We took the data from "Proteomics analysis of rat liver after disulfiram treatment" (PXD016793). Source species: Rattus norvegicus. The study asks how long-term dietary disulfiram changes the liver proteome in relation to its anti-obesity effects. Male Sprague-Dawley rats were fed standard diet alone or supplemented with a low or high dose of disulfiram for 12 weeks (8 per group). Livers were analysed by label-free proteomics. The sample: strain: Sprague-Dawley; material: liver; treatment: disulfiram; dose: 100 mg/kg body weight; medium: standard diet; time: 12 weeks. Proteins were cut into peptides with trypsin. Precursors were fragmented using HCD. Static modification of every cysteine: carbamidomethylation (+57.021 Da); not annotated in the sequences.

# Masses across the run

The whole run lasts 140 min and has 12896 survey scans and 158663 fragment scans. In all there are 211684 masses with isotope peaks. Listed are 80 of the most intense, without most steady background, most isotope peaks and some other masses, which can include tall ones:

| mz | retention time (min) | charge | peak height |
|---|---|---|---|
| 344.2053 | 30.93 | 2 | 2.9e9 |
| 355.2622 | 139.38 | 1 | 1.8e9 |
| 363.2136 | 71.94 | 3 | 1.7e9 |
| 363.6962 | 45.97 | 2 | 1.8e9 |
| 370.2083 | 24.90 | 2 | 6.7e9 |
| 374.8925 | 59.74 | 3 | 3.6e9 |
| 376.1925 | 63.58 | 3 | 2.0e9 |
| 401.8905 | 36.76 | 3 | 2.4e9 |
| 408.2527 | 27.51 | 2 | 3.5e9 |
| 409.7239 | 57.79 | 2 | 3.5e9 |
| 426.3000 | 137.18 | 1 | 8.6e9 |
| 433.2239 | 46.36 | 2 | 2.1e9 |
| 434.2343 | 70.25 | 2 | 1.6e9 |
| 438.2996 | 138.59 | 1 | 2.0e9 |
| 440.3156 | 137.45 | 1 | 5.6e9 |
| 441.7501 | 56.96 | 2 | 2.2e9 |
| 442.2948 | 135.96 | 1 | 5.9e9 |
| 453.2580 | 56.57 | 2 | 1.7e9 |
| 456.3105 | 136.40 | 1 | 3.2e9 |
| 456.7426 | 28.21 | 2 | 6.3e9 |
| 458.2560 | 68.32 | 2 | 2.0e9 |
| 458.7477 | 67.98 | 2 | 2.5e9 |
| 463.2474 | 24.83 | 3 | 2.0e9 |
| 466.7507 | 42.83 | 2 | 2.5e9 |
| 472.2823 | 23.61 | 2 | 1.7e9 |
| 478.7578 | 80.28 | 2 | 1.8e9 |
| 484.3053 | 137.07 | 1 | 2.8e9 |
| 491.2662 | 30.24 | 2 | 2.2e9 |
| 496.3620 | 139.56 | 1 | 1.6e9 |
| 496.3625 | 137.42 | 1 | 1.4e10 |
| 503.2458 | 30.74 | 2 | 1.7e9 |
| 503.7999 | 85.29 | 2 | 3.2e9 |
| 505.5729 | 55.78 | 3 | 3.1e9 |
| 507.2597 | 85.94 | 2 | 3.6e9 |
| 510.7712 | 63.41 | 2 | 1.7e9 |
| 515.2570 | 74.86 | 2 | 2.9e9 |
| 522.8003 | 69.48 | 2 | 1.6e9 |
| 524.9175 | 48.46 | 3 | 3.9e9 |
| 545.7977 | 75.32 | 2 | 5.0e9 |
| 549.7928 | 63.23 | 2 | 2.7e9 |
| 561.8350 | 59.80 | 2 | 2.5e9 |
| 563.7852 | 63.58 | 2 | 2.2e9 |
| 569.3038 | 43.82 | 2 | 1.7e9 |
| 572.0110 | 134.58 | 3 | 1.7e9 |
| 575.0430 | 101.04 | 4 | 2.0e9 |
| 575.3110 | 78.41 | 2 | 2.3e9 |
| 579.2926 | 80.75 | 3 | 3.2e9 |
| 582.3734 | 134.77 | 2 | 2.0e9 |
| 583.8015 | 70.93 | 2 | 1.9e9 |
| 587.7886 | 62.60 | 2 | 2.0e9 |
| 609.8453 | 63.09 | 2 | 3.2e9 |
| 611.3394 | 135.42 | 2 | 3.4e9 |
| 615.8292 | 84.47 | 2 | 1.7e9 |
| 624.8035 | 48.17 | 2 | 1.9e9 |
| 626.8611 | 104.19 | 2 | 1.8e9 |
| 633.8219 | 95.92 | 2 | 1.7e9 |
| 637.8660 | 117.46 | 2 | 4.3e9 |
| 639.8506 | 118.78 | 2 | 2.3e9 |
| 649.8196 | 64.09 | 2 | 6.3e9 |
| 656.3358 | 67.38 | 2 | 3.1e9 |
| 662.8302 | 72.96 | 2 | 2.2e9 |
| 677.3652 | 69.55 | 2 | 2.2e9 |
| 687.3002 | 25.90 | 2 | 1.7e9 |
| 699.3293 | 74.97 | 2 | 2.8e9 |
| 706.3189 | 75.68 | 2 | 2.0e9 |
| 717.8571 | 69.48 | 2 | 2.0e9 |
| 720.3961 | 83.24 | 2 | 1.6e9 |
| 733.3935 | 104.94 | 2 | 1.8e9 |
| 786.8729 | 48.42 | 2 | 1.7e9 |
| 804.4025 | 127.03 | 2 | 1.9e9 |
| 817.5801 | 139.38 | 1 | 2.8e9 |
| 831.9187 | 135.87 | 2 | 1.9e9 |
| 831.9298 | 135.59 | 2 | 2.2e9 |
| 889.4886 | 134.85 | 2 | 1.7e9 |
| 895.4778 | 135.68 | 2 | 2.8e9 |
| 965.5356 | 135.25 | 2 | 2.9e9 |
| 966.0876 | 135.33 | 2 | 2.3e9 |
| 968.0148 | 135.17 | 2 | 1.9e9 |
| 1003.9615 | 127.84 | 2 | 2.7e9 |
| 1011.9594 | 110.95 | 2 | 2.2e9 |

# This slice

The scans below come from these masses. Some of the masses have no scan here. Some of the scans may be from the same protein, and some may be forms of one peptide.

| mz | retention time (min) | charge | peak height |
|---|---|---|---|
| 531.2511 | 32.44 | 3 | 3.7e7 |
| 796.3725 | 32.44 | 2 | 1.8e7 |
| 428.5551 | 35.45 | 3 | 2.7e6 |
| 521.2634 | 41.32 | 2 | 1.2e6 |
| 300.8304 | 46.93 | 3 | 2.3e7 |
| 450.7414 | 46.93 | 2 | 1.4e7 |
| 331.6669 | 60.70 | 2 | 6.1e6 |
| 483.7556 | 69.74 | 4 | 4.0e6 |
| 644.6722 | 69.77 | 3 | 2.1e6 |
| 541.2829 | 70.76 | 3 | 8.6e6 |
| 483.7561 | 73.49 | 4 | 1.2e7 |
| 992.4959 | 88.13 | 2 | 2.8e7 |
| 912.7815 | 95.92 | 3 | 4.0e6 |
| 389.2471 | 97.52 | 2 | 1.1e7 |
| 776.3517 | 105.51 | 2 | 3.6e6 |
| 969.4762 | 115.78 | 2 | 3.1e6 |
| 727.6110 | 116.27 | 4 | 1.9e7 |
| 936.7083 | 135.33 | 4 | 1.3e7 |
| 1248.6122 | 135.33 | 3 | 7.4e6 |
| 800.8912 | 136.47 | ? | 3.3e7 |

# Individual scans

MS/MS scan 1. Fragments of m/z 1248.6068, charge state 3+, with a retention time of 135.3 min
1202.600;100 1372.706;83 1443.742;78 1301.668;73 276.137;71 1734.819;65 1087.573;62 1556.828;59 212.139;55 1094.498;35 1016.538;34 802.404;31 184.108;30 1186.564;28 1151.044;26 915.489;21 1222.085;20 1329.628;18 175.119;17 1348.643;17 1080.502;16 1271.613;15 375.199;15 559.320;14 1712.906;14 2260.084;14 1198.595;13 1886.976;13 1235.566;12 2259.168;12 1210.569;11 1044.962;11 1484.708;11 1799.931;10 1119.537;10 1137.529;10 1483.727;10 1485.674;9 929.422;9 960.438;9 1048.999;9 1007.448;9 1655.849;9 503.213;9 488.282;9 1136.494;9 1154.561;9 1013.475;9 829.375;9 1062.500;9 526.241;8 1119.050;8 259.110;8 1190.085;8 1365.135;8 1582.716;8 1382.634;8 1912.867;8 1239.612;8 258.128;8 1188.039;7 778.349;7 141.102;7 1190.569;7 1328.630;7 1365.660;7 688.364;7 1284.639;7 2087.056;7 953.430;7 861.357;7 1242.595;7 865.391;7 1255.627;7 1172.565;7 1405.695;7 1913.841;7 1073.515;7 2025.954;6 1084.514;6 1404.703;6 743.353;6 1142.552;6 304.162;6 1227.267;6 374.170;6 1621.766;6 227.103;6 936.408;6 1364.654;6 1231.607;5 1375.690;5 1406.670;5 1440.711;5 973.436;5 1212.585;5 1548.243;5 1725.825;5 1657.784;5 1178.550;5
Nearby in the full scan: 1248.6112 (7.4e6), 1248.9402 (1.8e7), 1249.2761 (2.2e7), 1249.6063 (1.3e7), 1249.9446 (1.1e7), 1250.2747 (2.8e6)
Interpretation: M[Oxidation]KPEFESAAEVLHGDAESSGVLAAVDATINEALAER
Certainty: 99%
Protein: Protein disulfide-isomerase A5 (Pdia5, Q5I0H9)
Peak labels:
* 175.12 = y1+
* 212.14 = b2-CH4SO+
* 227.10 = internal PE
* 258.13 = b2-H2O+
* 259.11 = b2-NH3+
* 276.14 = b2+
* 304.16 = y2+
* 374.17 = internal PEF
* 375.20 = y3+
* 488.28 = y4+
* 503.21 = internal PEFE
* 559.32 = y5+
* 688.36 = y6+
* 743.35 = b13++
* 778.35 = b6+
* 802.40 = y7+
* 829.38 = b15++
* 915.49 = y8+
* 929.42 = b17++
* 936.41 = b8+
* 1007.45 = b9+
* 1016.54 = y9+
* 1044.96 = b20++
* 1087.57 = y10+
* 1094.50 = b21++
* 1136.49 = b10+
* 1151.04 = b22++
* 1186.56 = b23++
* 1190.09 = y24-NH3++
* 1198.60 = y24++
* 1202.60 = y11+
* 1222.09 = b24++
* 1227.27 = prec-CH4SO+++
* 1235.57 = b11+
* 1242.60 = prec-H2O+++
* 1271.61 = b25++
* 1284.64 = y12-NH3+
* 1301.67 = y12+
* 1348.64 = b12+
* 1364.65 = b27++
* 1372.71 = y13+
* 1404.70 = y28++
* 1406.67 = b28-NH3++
* 1443.74 = y14+
* 1483.73 = y30++
* 1548.24 = y31++
* 1556.83 = y15+
* 1712.91 = y17+
* 1725.83 = y34-H2O++
* 1734.82 = y34++
* 1799.93 = y18+
* 1886.98 = y19+
* 2087.06 = y21+

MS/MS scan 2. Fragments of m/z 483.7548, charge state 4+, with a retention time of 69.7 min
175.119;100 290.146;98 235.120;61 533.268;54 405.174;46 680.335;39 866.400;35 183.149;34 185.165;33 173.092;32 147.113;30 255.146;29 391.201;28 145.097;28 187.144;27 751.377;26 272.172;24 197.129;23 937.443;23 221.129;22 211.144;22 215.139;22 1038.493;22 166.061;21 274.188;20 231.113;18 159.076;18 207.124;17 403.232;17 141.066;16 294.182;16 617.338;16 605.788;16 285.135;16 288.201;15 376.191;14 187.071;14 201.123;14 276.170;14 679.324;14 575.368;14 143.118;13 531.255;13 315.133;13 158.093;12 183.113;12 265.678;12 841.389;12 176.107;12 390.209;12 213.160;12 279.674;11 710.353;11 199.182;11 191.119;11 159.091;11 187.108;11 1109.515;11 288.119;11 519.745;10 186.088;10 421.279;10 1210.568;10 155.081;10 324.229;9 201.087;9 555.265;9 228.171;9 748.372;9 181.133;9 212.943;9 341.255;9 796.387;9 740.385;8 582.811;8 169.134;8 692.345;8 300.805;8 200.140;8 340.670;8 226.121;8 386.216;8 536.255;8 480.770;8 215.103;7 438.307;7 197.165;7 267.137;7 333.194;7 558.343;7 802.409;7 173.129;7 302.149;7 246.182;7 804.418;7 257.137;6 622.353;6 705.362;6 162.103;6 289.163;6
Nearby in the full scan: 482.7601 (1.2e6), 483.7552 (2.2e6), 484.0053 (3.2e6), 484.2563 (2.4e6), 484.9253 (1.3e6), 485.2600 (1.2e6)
Interpretation: KVIPHFTATADAFKDDR
Certainty: 99%
Protein: Protein disulfide-isomerase A5 (Pdia5, Q5I0H9)
Peak labels:
* 145.10 = internal TA-CO
* 155.08 = internal TA-H2O
* 158.09 = y1-NH3+
* 159.08 = internal AD-CO
* 173.09 = internal TA
* 175.12 = y1+
* 185.17 = internal VI-CO
* 187.07 = internal AD
* 207.12 = internal PH-CO
* 211.14 = b2-NH3+
* 213.16 = internal VI
* 228.17 = b2+
* 235.12 = internal PH
* 267.14 = y4++
* 276.17 = internal FK
* 279.67 = b5-NH3++
* 285.14 = internal HF
* 288.12 = internal TAD
* 290.15 = y2+
* 324.23 = b3-NH3+
* 340.67 = y5++
* 341.26 = b3+
* 376.19 = y6++
* 391.20 = internal FKD
* 405.17 = y3+
* 421.28 = b4-NH3+
* 438.31 = b4+
* 519.75 = y9++
* 531.26 = y14+++
* 533.27 = y4+
* 555.27 = y10++
* 558.34 = b5-NH3+
* 575.37 = b5+
* 582.81 = b11-NH3++
* 605.79 = y11++
* 679.32 = y12++
* 680.34 = y5+
* 751.38 = y6+
* 796.39 = y14++
* 866.40 = y7+
* 937.44 = y8+
* 1038.49 = y9+
* 1109.52 = y10+
* 1210.57 = y11+

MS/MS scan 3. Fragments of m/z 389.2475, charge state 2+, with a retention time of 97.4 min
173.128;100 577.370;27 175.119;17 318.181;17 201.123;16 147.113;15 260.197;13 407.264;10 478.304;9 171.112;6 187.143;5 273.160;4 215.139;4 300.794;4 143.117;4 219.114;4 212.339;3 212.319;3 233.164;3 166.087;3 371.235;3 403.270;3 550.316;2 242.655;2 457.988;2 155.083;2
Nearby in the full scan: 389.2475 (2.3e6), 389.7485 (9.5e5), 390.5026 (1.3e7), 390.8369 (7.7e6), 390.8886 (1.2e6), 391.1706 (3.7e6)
Interpretation: SIVAFLK
Certainty: 85%
Protein: Protein disulfide-isomerase A5 (Pdia5, Q5I0H9)
Peak labels:
* 143.12 = internal VA-CO
* 147.11 = y1+
* 171.11 = internal VA
* 173.13 = a2+
* 201.12 = b2+
* 219.11 = internal AF
* 260.20 = y2+
* 318.18 = internal VAF
* 407.26 = y3+
* 478.30 = y4+
* 577.37 = y5+

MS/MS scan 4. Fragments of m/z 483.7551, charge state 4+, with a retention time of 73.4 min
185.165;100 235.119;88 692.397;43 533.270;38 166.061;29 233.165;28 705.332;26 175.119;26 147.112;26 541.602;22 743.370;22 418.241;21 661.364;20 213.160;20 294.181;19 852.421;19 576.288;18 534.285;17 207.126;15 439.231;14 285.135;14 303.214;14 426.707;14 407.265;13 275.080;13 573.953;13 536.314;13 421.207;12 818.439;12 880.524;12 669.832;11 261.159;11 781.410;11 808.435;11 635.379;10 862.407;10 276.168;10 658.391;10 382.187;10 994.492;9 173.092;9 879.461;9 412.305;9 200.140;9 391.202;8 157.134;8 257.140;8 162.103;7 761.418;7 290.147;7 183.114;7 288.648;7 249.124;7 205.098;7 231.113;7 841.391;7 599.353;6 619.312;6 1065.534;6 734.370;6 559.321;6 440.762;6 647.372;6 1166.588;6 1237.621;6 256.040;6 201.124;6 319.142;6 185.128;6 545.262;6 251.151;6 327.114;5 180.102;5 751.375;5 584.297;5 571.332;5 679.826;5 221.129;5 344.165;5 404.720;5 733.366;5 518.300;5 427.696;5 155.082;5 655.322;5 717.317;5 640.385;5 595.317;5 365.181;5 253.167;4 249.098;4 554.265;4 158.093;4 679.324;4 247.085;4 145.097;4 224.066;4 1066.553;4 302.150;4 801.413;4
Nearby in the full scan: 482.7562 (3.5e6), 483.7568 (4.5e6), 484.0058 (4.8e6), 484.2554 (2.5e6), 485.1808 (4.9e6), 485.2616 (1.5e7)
Interpretation: VIPHFTATADAFKDDRK
Certainty: 99%
Protein: Protein disulfide-isomerase A5 (Pdia5, Q5I0H9)
Peak labels:
* 147.11 = y1+
* 185.17 = a2+
* 213.16 = b2+
* 221.13 = y5+++
* 303.21 = y2+
* 382.19 = internal PHF
* 404.72 = y6++
* 418.24 = y3+
* 421.21 = internal FTAT
* 533.27 = y4+
* 541.60 = y14+++
* 573.95 = y15+++
* 619.31 = y11++
* 655.32 = internal PHFTAT
* 661.36 = y5+
* 669.83 = y12++
* 734.37 = y13-H2O++
* 743.37 = y13++
* 808.44 = y6+
* 879.46 = y7+
* 994.49 = y8+
* 1065.53 = y9+
* 1166.59 = y10+
* 1237.62 = y11+

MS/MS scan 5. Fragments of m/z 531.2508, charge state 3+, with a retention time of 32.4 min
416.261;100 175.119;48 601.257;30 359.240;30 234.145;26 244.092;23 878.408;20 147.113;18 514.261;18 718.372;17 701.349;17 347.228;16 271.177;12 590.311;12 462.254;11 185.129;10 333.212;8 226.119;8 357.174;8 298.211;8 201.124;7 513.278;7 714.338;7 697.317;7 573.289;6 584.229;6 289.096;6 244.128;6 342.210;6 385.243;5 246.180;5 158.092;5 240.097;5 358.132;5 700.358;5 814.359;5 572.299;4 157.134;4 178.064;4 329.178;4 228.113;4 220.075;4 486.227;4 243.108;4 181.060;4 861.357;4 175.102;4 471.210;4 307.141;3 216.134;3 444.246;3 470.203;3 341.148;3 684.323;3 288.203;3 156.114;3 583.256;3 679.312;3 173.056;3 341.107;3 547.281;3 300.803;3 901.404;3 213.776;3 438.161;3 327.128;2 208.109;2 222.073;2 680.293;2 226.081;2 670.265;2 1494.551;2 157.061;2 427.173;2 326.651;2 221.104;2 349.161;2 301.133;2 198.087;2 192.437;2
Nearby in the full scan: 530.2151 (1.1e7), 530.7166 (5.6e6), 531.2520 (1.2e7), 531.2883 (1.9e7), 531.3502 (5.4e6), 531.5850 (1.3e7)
Interpretation: DKNQDLCQQESVK
Certainty: 99%
Protein: Protein disulfide-isomerase A5 (Pdia5, Q5I0H9)
Peak labels:
* 147.11 = y1+
* 216.13 = a2+
* 226.12 = b2-H2O+
* 244.13 = b2+
* 246.18 = y2+
* 301.13 = b5++
* 333.21 = y3+
* 341.15 = b3-NH3+
* 349.16 = b6-NH3++
* 357.17 = internal QDL
* 358.13 = internal NQD
* 444.25 = y4-H2O+
* 462.25 = y4+
* 486.23 = b4+
* 572.30 = y5-H2O+
* 573.29 = y5-NH3+
* 584.23 = b5-NH3+
* 590.31 = y5+
* 601.26 = b5+
* 697.32 = b6-NH3+
* 700.36 = y6-H2O+
* 701.35 = y6-NH3+
* 714.34 = b6+
* 718.37 = y6+
* 878.41 = y7+

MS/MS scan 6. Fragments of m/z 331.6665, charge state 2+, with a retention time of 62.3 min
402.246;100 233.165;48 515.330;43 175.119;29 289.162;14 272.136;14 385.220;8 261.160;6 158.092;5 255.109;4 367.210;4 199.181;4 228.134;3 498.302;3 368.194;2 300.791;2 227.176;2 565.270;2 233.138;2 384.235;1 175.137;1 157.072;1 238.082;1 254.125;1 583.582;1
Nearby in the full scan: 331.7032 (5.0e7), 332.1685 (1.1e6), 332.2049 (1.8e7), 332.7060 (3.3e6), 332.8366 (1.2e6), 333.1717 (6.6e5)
Interpretation: no peptide assigned

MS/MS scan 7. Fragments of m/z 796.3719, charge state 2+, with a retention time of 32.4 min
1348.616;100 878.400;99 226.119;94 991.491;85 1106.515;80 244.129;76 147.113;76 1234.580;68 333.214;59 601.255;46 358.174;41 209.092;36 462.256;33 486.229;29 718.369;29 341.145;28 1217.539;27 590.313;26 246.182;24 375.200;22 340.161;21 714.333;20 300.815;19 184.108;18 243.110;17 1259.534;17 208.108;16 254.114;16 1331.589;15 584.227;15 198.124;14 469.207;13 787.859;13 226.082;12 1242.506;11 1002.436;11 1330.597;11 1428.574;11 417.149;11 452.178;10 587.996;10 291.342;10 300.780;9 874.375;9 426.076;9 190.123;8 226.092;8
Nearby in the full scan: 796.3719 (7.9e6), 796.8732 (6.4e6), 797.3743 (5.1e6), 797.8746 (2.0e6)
The same neutral mass as scan 5, at another charge and at about the same time. The peaks in common include scan 5's b6+, y1+, y2+, y3+, y4+, y5+, y6+ and y7+.
Interpretation: DKNQDLCQQESVK
Certainty: 99%
Protein: Protein disulfide-isomerase A5 (Pdia5, Q5I0H9)
Peak labels:
* 147.11 = y1+
* 226.12 = b2-H2O+
* 243.11 = internal NQ
* 244.13 = b2+
* 246.18 = y2+
* 333.21 = y3+
* 340.16 = b3-H2O+
* 341.15 = b3-NH3+
* 358.17 = b3+
* 462.26 = y4+
* 469.21 = b4-NH3+
* 486.23 = b4+
* 584.23 = b5-NH3+
* 590.31 = y5+
* 601.26 = b5+
* 714.33 = b6+
* 718.37 = y6+
* 787.86 = prec-NH3++
* 874.38 = b7+
* 878.40 = y7+
* 991.49 = y8+
* 1002.44 = b8+
* 1106.52 = y9+
* 1217.54 = y10-NH3+
* 1234.58 = y10+
* 1242.51 = b10-NH3+
* 1259.53 = b10+
* 1330.60 = y11-H2O+
* 1331.59 = y11-NH3+
* 1348.62 = y11+

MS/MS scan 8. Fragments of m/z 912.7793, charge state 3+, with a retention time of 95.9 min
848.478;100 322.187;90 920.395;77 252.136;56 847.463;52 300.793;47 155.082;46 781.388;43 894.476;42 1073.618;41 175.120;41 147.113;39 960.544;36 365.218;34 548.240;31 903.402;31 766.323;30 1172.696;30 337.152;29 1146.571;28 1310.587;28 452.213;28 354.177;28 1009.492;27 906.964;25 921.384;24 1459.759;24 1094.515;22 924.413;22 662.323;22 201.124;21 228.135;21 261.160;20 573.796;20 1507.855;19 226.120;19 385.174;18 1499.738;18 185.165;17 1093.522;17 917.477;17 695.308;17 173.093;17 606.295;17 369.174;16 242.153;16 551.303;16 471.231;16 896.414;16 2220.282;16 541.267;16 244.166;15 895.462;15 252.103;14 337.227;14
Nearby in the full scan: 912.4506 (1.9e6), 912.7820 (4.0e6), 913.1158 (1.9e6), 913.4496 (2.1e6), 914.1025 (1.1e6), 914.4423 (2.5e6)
Interpretation: GPPLWEEDPGAKDVVHIDSEKDFR
Certainty: 90%
Protein: Protein disulfide-isomerase A5 (Pdia5, Q5I0H9)
Peak labels:
* 155.08 = b2+
* 175.12 = y1+
* 226.12 = internal PGA
* 252.14 = b3+
* 322.19 = y2+
* 337.23 = a4+
* 365.22 = b4+
* 551.30 = b5+
* 662.32 = b6-H2O+
* 781.39 = y6+
* 896.41 = y7+
* 906.96 = y16++
* 924.41 = b8+
* 1009.49 = y8+
* 1093.52 = y19++
* 1146.57 = y9+

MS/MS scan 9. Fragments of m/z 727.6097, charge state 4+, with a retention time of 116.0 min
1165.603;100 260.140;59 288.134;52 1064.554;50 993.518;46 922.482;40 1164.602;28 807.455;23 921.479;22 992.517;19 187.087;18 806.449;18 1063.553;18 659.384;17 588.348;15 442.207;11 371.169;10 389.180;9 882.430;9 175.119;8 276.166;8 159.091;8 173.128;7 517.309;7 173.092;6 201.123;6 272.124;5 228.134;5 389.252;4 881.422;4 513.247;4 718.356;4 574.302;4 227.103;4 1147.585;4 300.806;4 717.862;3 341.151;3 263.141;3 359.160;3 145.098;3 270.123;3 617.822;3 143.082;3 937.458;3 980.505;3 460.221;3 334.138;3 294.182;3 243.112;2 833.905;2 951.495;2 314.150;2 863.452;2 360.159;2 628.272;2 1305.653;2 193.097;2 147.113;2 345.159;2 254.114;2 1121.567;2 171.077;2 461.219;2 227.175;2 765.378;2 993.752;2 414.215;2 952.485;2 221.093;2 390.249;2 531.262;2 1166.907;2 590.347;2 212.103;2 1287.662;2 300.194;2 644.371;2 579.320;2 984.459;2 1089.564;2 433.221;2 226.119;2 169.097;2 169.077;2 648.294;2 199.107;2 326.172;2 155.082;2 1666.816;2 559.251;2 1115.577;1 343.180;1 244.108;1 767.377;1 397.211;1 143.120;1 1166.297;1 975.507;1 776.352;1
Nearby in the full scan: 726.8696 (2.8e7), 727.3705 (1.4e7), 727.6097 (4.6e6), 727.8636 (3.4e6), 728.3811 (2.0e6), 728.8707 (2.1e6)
Interpretation: GHTVLAGMNVYPPEFENIKEEYNVR via the M+1 peak
Certainty: 50%
Protein: Protein disulfide-isomerase A5 (Pdia5, Q5I0H9), if the peptide is right
Peak labels:
* 175.12 = y1+
* 574.30 = y9-NH3++
* 579.32 = b6+
* 767.38 = b8+
* 833.91 = y13++
* 881.42 = b9+
* 882.43 = y14++
* 937.46 = y7+
* 980.51 = b10+
* 1147.59 = y9-NH3+
* 1164.60 = y9+
* 1165.60 = y9+ isotope
* 1666.82 = y13+

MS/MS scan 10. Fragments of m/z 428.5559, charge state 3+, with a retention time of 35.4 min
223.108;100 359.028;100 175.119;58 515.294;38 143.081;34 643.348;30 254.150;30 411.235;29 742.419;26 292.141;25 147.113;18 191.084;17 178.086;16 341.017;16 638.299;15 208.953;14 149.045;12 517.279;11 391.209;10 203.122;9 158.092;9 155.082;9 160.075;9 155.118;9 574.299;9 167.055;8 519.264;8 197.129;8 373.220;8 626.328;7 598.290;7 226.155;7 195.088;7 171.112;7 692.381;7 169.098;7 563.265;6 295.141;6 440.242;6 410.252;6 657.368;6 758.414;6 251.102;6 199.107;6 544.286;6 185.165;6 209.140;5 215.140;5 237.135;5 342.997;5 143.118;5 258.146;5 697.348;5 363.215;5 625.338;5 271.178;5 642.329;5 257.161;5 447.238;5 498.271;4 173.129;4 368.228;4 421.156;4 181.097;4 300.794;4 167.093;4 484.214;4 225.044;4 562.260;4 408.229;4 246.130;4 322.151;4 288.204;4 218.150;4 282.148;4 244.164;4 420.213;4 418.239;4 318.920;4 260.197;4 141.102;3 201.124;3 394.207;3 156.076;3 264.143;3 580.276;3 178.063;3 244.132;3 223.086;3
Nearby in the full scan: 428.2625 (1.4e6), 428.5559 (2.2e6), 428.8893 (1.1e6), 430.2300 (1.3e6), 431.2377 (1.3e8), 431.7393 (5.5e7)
Interpretation: SYPGHVQPATAR
Certainty: 99%
Protein: Protein Hook homolog 3 (Hook3, A0A8I5ZWS4)
Peak labels:
* 158.09 = y1-NH3+
* 175.12 = y1+
* 223.11 = a2+
* 251.10 = b2+
* 258.15 = y5++
* 292.14 = internal PGH
* 391.21 = internal PGHV
* 418.24 = y4+
* 440.24 = y8++
* 498.27 = y5-NH3+
* 515.29 = y5+
* 517.28 = y10++
* 519.26 = internal PGHVQ
* 625.34 = y6-H2O+
* 626.33 = y6-NH3+
* 642.33 = prec++
* 643.35 = y6+
* 742.42 = y7+

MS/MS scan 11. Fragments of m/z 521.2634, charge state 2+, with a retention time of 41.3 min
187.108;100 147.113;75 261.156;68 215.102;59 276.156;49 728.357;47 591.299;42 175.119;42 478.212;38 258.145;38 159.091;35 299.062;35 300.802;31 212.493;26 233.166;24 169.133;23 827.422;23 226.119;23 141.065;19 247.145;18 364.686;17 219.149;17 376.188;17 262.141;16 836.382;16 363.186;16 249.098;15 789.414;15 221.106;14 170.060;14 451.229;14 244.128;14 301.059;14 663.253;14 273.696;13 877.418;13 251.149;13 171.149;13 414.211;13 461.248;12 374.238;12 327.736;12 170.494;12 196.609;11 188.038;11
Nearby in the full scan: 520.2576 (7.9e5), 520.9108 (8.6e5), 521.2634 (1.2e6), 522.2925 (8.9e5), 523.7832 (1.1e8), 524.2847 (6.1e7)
Interpretation: DVVHIDSEK
Certainty: 99%
Protein: Protein disulfide-isomerase A5 (Pdia5, Q5I0H9)
Peak labels:
* 147.11 = y1+
* 187.11 = a2+
* 215.10 = b2+
* 226.12 = b4++
* 251.15 = internal HI
* 258.15 = y2-H2O+
* 276.16 = y2+
* 363.19 = y3+
* 364.69 = y6++
* 414.21 = y7++
* 451.23 = b4+
* 478.21 = y4+
* 591.30 = y5+
* 728.36 = y6+
* 827.42 = y7+
* 877.42 = b8-H2O+

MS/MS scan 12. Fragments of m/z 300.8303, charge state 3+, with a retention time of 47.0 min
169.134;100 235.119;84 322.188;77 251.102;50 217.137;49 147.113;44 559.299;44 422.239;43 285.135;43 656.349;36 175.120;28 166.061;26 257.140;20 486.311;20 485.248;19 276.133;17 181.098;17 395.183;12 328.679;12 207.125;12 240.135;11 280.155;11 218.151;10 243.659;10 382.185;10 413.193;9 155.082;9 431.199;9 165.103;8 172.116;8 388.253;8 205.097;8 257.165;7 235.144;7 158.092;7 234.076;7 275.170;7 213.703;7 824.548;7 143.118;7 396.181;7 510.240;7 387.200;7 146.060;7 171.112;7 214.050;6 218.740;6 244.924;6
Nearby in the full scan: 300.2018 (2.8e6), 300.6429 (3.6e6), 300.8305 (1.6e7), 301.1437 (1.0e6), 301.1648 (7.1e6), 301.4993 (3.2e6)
Interpretation: IMPHFQK
Certainty: 99%
Protein: Protein disulfide-isomerase A5 (Pdia5, Q5I0H9)
Peak labels:
* 147.11 = y1+
* 217.14 = a2+
* 275.17 = y2+
* 280.16 = y4++
* 328.68 = y5++
* 382.19 = internal PHF
* 413.19 = internal HFQ
* 422.24 = y3+
* 559.30 = y4+
* 656.35 = y5+

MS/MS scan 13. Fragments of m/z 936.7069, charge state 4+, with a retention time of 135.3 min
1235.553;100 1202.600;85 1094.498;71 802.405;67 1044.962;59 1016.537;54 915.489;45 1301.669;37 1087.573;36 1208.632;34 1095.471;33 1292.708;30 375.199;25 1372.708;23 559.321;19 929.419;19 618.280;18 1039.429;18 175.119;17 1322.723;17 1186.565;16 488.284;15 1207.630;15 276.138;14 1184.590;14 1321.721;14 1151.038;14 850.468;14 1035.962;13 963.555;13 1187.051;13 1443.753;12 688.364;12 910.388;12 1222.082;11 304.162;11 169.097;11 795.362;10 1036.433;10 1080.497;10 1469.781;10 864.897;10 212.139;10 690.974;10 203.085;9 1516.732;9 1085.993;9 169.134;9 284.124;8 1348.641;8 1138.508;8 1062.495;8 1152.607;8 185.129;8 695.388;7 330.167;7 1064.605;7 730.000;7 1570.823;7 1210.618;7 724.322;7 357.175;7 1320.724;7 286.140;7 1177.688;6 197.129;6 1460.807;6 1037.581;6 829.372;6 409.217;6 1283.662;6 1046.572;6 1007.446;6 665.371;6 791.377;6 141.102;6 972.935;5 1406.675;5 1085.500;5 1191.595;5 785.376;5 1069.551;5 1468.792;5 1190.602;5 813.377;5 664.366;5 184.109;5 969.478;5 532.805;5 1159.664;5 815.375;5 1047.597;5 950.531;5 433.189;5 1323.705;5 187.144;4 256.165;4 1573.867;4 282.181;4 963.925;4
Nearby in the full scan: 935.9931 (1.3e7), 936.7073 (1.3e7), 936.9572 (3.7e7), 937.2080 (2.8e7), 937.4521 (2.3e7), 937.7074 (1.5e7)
The same neutral mass as scan 1, at another charge and at about the same time. The peaks in common include scan 1's y7+, y8+, y9+, y10+, y11+, y12+, y13+ and y14+.
Interpretation: M[Oxidation]KPEFESAAEVLHGDAESSGVLAAVDATINEALAER
Certainty: 99%
Protein: Protein disulfide-isomerase A5 (Pdia5, Q5I0H9)
Peak labels:
* 175.12 = y1+
* 185.13 = internal LA
* 212.14 = b2-CH4SO+
* 256.17 = internal LAA
* 276.14 = b2+
* 286.14 = internal AVD
* 304.16 = y2+
* 357.18 = internal INE
* 375.20 = y3+
* 433.19 = b7++
* 488.28 = y4+
* 559.32 = y5+
* 618.28 = b11++
* 688.36 = y6+
* 730.00 = b21+++
* 785.38 = y7-NH3+
* 791.38 = b23+++
* 802.41 = y7+
* 829.37 = b15++
* 864.90 = b16++
* 915.49 = y8+
* 929.42 = b17++
* 963.93 = b18-H2O++
* 972.94 = b18++
* 1007.45 = b9+
* 1016.54 = y9+
* 1035.96 = b20-H2O++
* 1044.96 = b20++
* 1062.50 = b31+++
* 1085.50 = b21-H2O++
* 1085.99 = b21-NH3++
* 1087.57 = y10+
* 1094.50 = b21++
* 1151.04 = b22++
* 1184.59 = y11-H2O+
* 1186.57 = b23++
* 1202.60 = y11+
* 1222.08 = b24++
* 1235.55 = b11+
* 1283.66 = y12-H2O+
* 1301.67 = y12+
* 1348.64 = b12+
* 1372.71 = y13+
* 1443.75 = y14+

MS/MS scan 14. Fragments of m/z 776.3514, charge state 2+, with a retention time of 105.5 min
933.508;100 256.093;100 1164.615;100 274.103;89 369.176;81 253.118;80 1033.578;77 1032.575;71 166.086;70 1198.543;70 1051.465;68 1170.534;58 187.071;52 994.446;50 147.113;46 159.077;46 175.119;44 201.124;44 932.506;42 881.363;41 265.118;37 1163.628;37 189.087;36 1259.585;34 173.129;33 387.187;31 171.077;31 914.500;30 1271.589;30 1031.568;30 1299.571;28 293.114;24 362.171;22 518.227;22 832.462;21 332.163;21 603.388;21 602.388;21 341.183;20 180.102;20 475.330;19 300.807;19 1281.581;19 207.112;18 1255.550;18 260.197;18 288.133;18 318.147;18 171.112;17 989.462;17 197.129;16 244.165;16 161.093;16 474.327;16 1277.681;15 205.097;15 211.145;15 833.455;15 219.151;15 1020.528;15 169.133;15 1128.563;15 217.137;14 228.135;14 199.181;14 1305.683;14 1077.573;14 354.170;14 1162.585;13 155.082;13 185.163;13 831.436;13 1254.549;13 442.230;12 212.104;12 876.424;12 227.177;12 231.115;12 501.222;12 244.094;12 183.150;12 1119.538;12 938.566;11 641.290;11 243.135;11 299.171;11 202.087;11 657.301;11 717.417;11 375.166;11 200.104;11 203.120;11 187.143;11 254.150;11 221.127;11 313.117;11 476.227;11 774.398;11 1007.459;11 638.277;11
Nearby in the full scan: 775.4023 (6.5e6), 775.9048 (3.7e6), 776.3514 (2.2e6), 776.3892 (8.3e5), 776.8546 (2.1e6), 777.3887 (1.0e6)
Interpretation: YESDRTELGFTSF
Certainty: 99%
Protein: Protein disulfide-isomerase A5 (Pdia5, Q5I0H9)
Peak labels:
* 166.09 = y1+
* 253.12 = y2+
* 265.12 = a2+
* 293.11 = b2+
* 354.17 = y3+
* 641.29 = b11-H2O++
* 881.36 = b7+
* 994.45 = b8+
* 1051.47 = b9+
* 1198.54 = b10+
* 1259.59 = y11+
* 1271.59 = a11+
* 1281.58 = b11-H2O+
* 1299.57 = b11+

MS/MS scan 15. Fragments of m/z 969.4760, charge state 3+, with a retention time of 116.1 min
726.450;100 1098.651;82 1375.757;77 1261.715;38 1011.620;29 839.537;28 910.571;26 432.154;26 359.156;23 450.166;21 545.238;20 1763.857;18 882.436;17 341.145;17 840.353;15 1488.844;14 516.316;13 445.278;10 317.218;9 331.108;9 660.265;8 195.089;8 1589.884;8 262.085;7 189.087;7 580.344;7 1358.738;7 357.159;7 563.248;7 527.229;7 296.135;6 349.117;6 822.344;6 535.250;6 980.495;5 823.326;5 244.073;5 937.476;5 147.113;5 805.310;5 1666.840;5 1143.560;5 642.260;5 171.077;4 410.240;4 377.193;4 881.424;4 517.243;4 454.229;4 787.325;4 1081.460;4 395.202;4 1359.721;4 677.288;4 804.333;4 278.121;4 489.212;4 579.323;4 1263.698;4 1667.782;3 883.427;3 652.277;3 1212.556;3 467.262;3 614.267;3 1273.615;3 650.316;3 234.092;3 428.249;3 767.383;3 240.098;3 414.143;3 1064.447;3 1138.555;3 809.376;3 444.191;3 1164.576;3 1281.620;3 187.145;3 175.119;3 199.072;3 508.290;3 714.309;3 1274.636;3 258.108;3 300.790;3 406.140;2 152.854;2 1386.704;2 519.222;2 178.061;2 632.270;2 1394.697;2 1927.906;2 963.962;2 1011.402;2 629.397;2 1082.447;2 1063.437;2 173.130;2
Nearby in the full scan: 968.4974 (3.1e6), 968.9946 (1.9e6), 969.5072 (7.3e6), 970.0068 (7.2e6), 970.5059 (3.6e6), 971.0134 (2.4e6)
Interpretation: GHTVLAGMNVYPPEFENIKEEYNVR
Certainty: 90%
Protein: Protein disulfide-isomerase A5 (Pdia5, Q5I0H9)
Peak labels:
* 175.12 = y1+
* 195.09 = b2+
* 278.12 = b3-H2O+
* 296.14 = b3+
* 377.19 = b4-H2O+
* 395.20 = b4+
* 508.29 = b5+
* 579.32 = b6+
* 767.38 = b8+
* 809.38 = y6+
* 881.42 = b9+
* 882.44 = y14++
* 937.48 = y7+
* 963.96 = y15++
* 980.50 = b10+
* 1143.56 = b11+
* 1763.86 = y14+
Further peaks fit a co-eluting peptide: STCTINYSTALPLAQGIK, 2+, precursor 969.51. Ions: y1+ 147.11, b2+ 189.09, y3+ 317.22, b3+ 349.12, y4+ 445.28, b4+ 450.17, y5+ 516.32, b5+ 563.25, y6+ 629.40, b6+ 677.29, y7+ 726.45, y8+ 839.54, b7+ 840.35, y9+ 910.57, y10+ 1011.62, y11+ 1098.65, b11+ 1212.56, y12+ 1261.72, y13+ 1375.76, y14+ 1488.84, y15+ 1589.88

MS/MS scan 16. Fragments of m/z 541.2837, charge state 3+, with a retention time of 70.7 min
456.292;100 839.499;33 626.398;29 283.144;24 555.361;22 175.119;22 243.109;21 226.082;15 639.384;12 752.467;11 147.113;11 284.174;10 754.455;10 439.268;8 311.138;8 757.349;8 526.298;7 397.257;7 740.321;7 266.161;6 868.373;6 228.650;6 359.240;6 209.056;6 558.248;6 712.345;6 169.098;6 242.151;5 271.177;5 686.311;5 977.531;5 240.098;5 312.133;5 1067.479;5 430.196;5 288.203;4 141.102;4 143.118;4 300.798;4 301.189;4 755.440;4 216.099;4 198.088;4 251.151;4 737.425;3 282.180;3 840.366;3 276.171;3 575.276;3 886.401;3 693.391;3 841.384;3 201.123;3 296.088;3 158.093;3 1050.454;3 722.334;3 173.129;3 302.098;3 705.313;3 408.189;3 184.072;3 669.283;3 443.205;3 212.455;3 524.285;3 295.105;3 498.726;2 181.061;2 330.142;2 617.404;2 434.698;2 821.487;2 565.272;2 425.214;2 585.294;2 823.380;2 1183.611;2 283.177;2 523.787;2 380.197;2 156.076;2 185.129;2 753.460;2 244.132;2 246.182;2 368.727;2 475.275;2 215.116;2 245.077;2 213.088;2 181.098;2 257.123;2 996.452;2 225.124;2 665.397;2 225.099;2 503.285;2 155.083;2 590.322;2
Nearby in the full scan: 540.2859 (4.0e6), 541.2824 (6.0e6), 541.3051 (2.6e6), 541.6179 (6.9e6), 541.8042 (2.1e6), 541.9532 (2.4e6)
Interpretation: YFKN[Deamidated]GEQQAVPALR
Certainty: 95%
Protein: Protein disulfide-isomerase A5 (Pdia5, Q5I0H9)
Peak labels:
* 141.10 = internal PA-CO
* 158.09 = y1-NH3+
* 169.10 = internal PA
* 175.12 = y1+
* 185.13 = internal AL
* 228.65 = y4++
* 257.12 = internal QQ
* 271.18 = y2-NH3+
* 276.17 = internal FK
* 282.18 = internal PAL
* 283.14 = a2+
* 288.20 = y2+
* 302.10 = internal N[Deamidated]GE
* 311.14 = b2+
* 359.24 = y3+
* 430.20 = internal KN[Deamidated]GE
* 434.70 = b7++
* 439.27 = y4-NH3+
* 456.29 = y4+
* 498.73 = b8++
* 555.36 = y5+
* 626.40 = y6+
* 737.43 = y7-NH3+
* 740.32 = b6+
* 754.46 = y7+
* 996.45 = b8+
* 1050.45 = b9-NH3+
* 1067.48 = b9+
* 1183.61 = y11+

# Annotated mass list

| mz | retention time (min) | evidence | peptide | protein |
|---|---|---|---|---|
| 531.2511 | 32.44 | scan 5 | DKNQDLCQQESVK | Pdia5 |
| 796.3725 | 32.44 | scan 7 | DKNQDLCQQESVK | Pdia5 |
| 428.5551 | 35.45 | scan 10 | SYPGHVQPATAR | Hook3 |
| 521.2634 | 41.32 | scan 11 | DVVHIDSEK | Pdia5 |
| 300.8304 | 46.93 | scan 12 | IMPHFQK | Pdia5 |
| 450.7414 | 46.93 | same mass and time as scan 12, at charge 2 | IMPHFQK | Pdia5 |
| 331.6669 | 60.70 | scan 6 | not assigned | - |
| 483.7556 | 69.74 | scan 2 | KVIPHFTATADAFKDDR | Pdia5 |
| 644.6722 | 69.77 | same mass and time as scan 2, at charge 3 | KVIPHFTATADAFKDDR | Pdia5 |
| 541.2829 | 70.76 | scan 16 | YFKN[Deamidated]GEQQAVPALR | Pdia5 |
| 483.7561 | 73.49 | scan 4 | VIPHFTATADAFKDDRK | Pdia5 |
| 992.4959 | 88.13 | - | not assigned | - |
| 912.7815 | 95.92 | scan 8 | GPPLWEEDPGAKDVVHIDSEKDFR | Pdia5 |
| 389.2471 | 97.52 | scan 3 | SIVAFLK | Pdia5 |
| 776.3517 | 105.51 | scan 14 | YESDRTELGFTSF | Pdia5 |
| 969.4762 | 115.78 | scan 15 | GHTVLAGMNVYPPEFENIKEEYNVR | Pdia5 |
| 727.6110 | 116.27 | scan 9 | GHTVLAGMNVYPPEFENIKEEYNVR via the M+1 peak (only a guess) | Pdia5, if the peptide is right |
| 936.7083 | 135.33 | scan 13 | M[Oxidation]KPEFESAAEVLHGDAESSGVLAAVDATINEALAER | Pdia5 |
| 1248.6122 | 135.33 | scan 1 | M[Oxidation]KPEFESAAEVLHGDAESSGVLAAVDATINEALAER | Pdia5 |
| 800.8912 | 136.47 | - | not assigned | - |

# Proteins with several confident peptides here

- Scans 1, 2, 3, 4, 5, 7, 8, 11, 12, 13, 14, 15 and 16: 11 peptides of Protein disulfide-isomerase A5 (Pdia5, Q5I0H9). These scans cover residues 128-134, 138-161, 186-192, 199-223, 309-344, 355-368, 429-446, 457-469 and 486-498 of its 517 residues. Scan 9 may belong here too.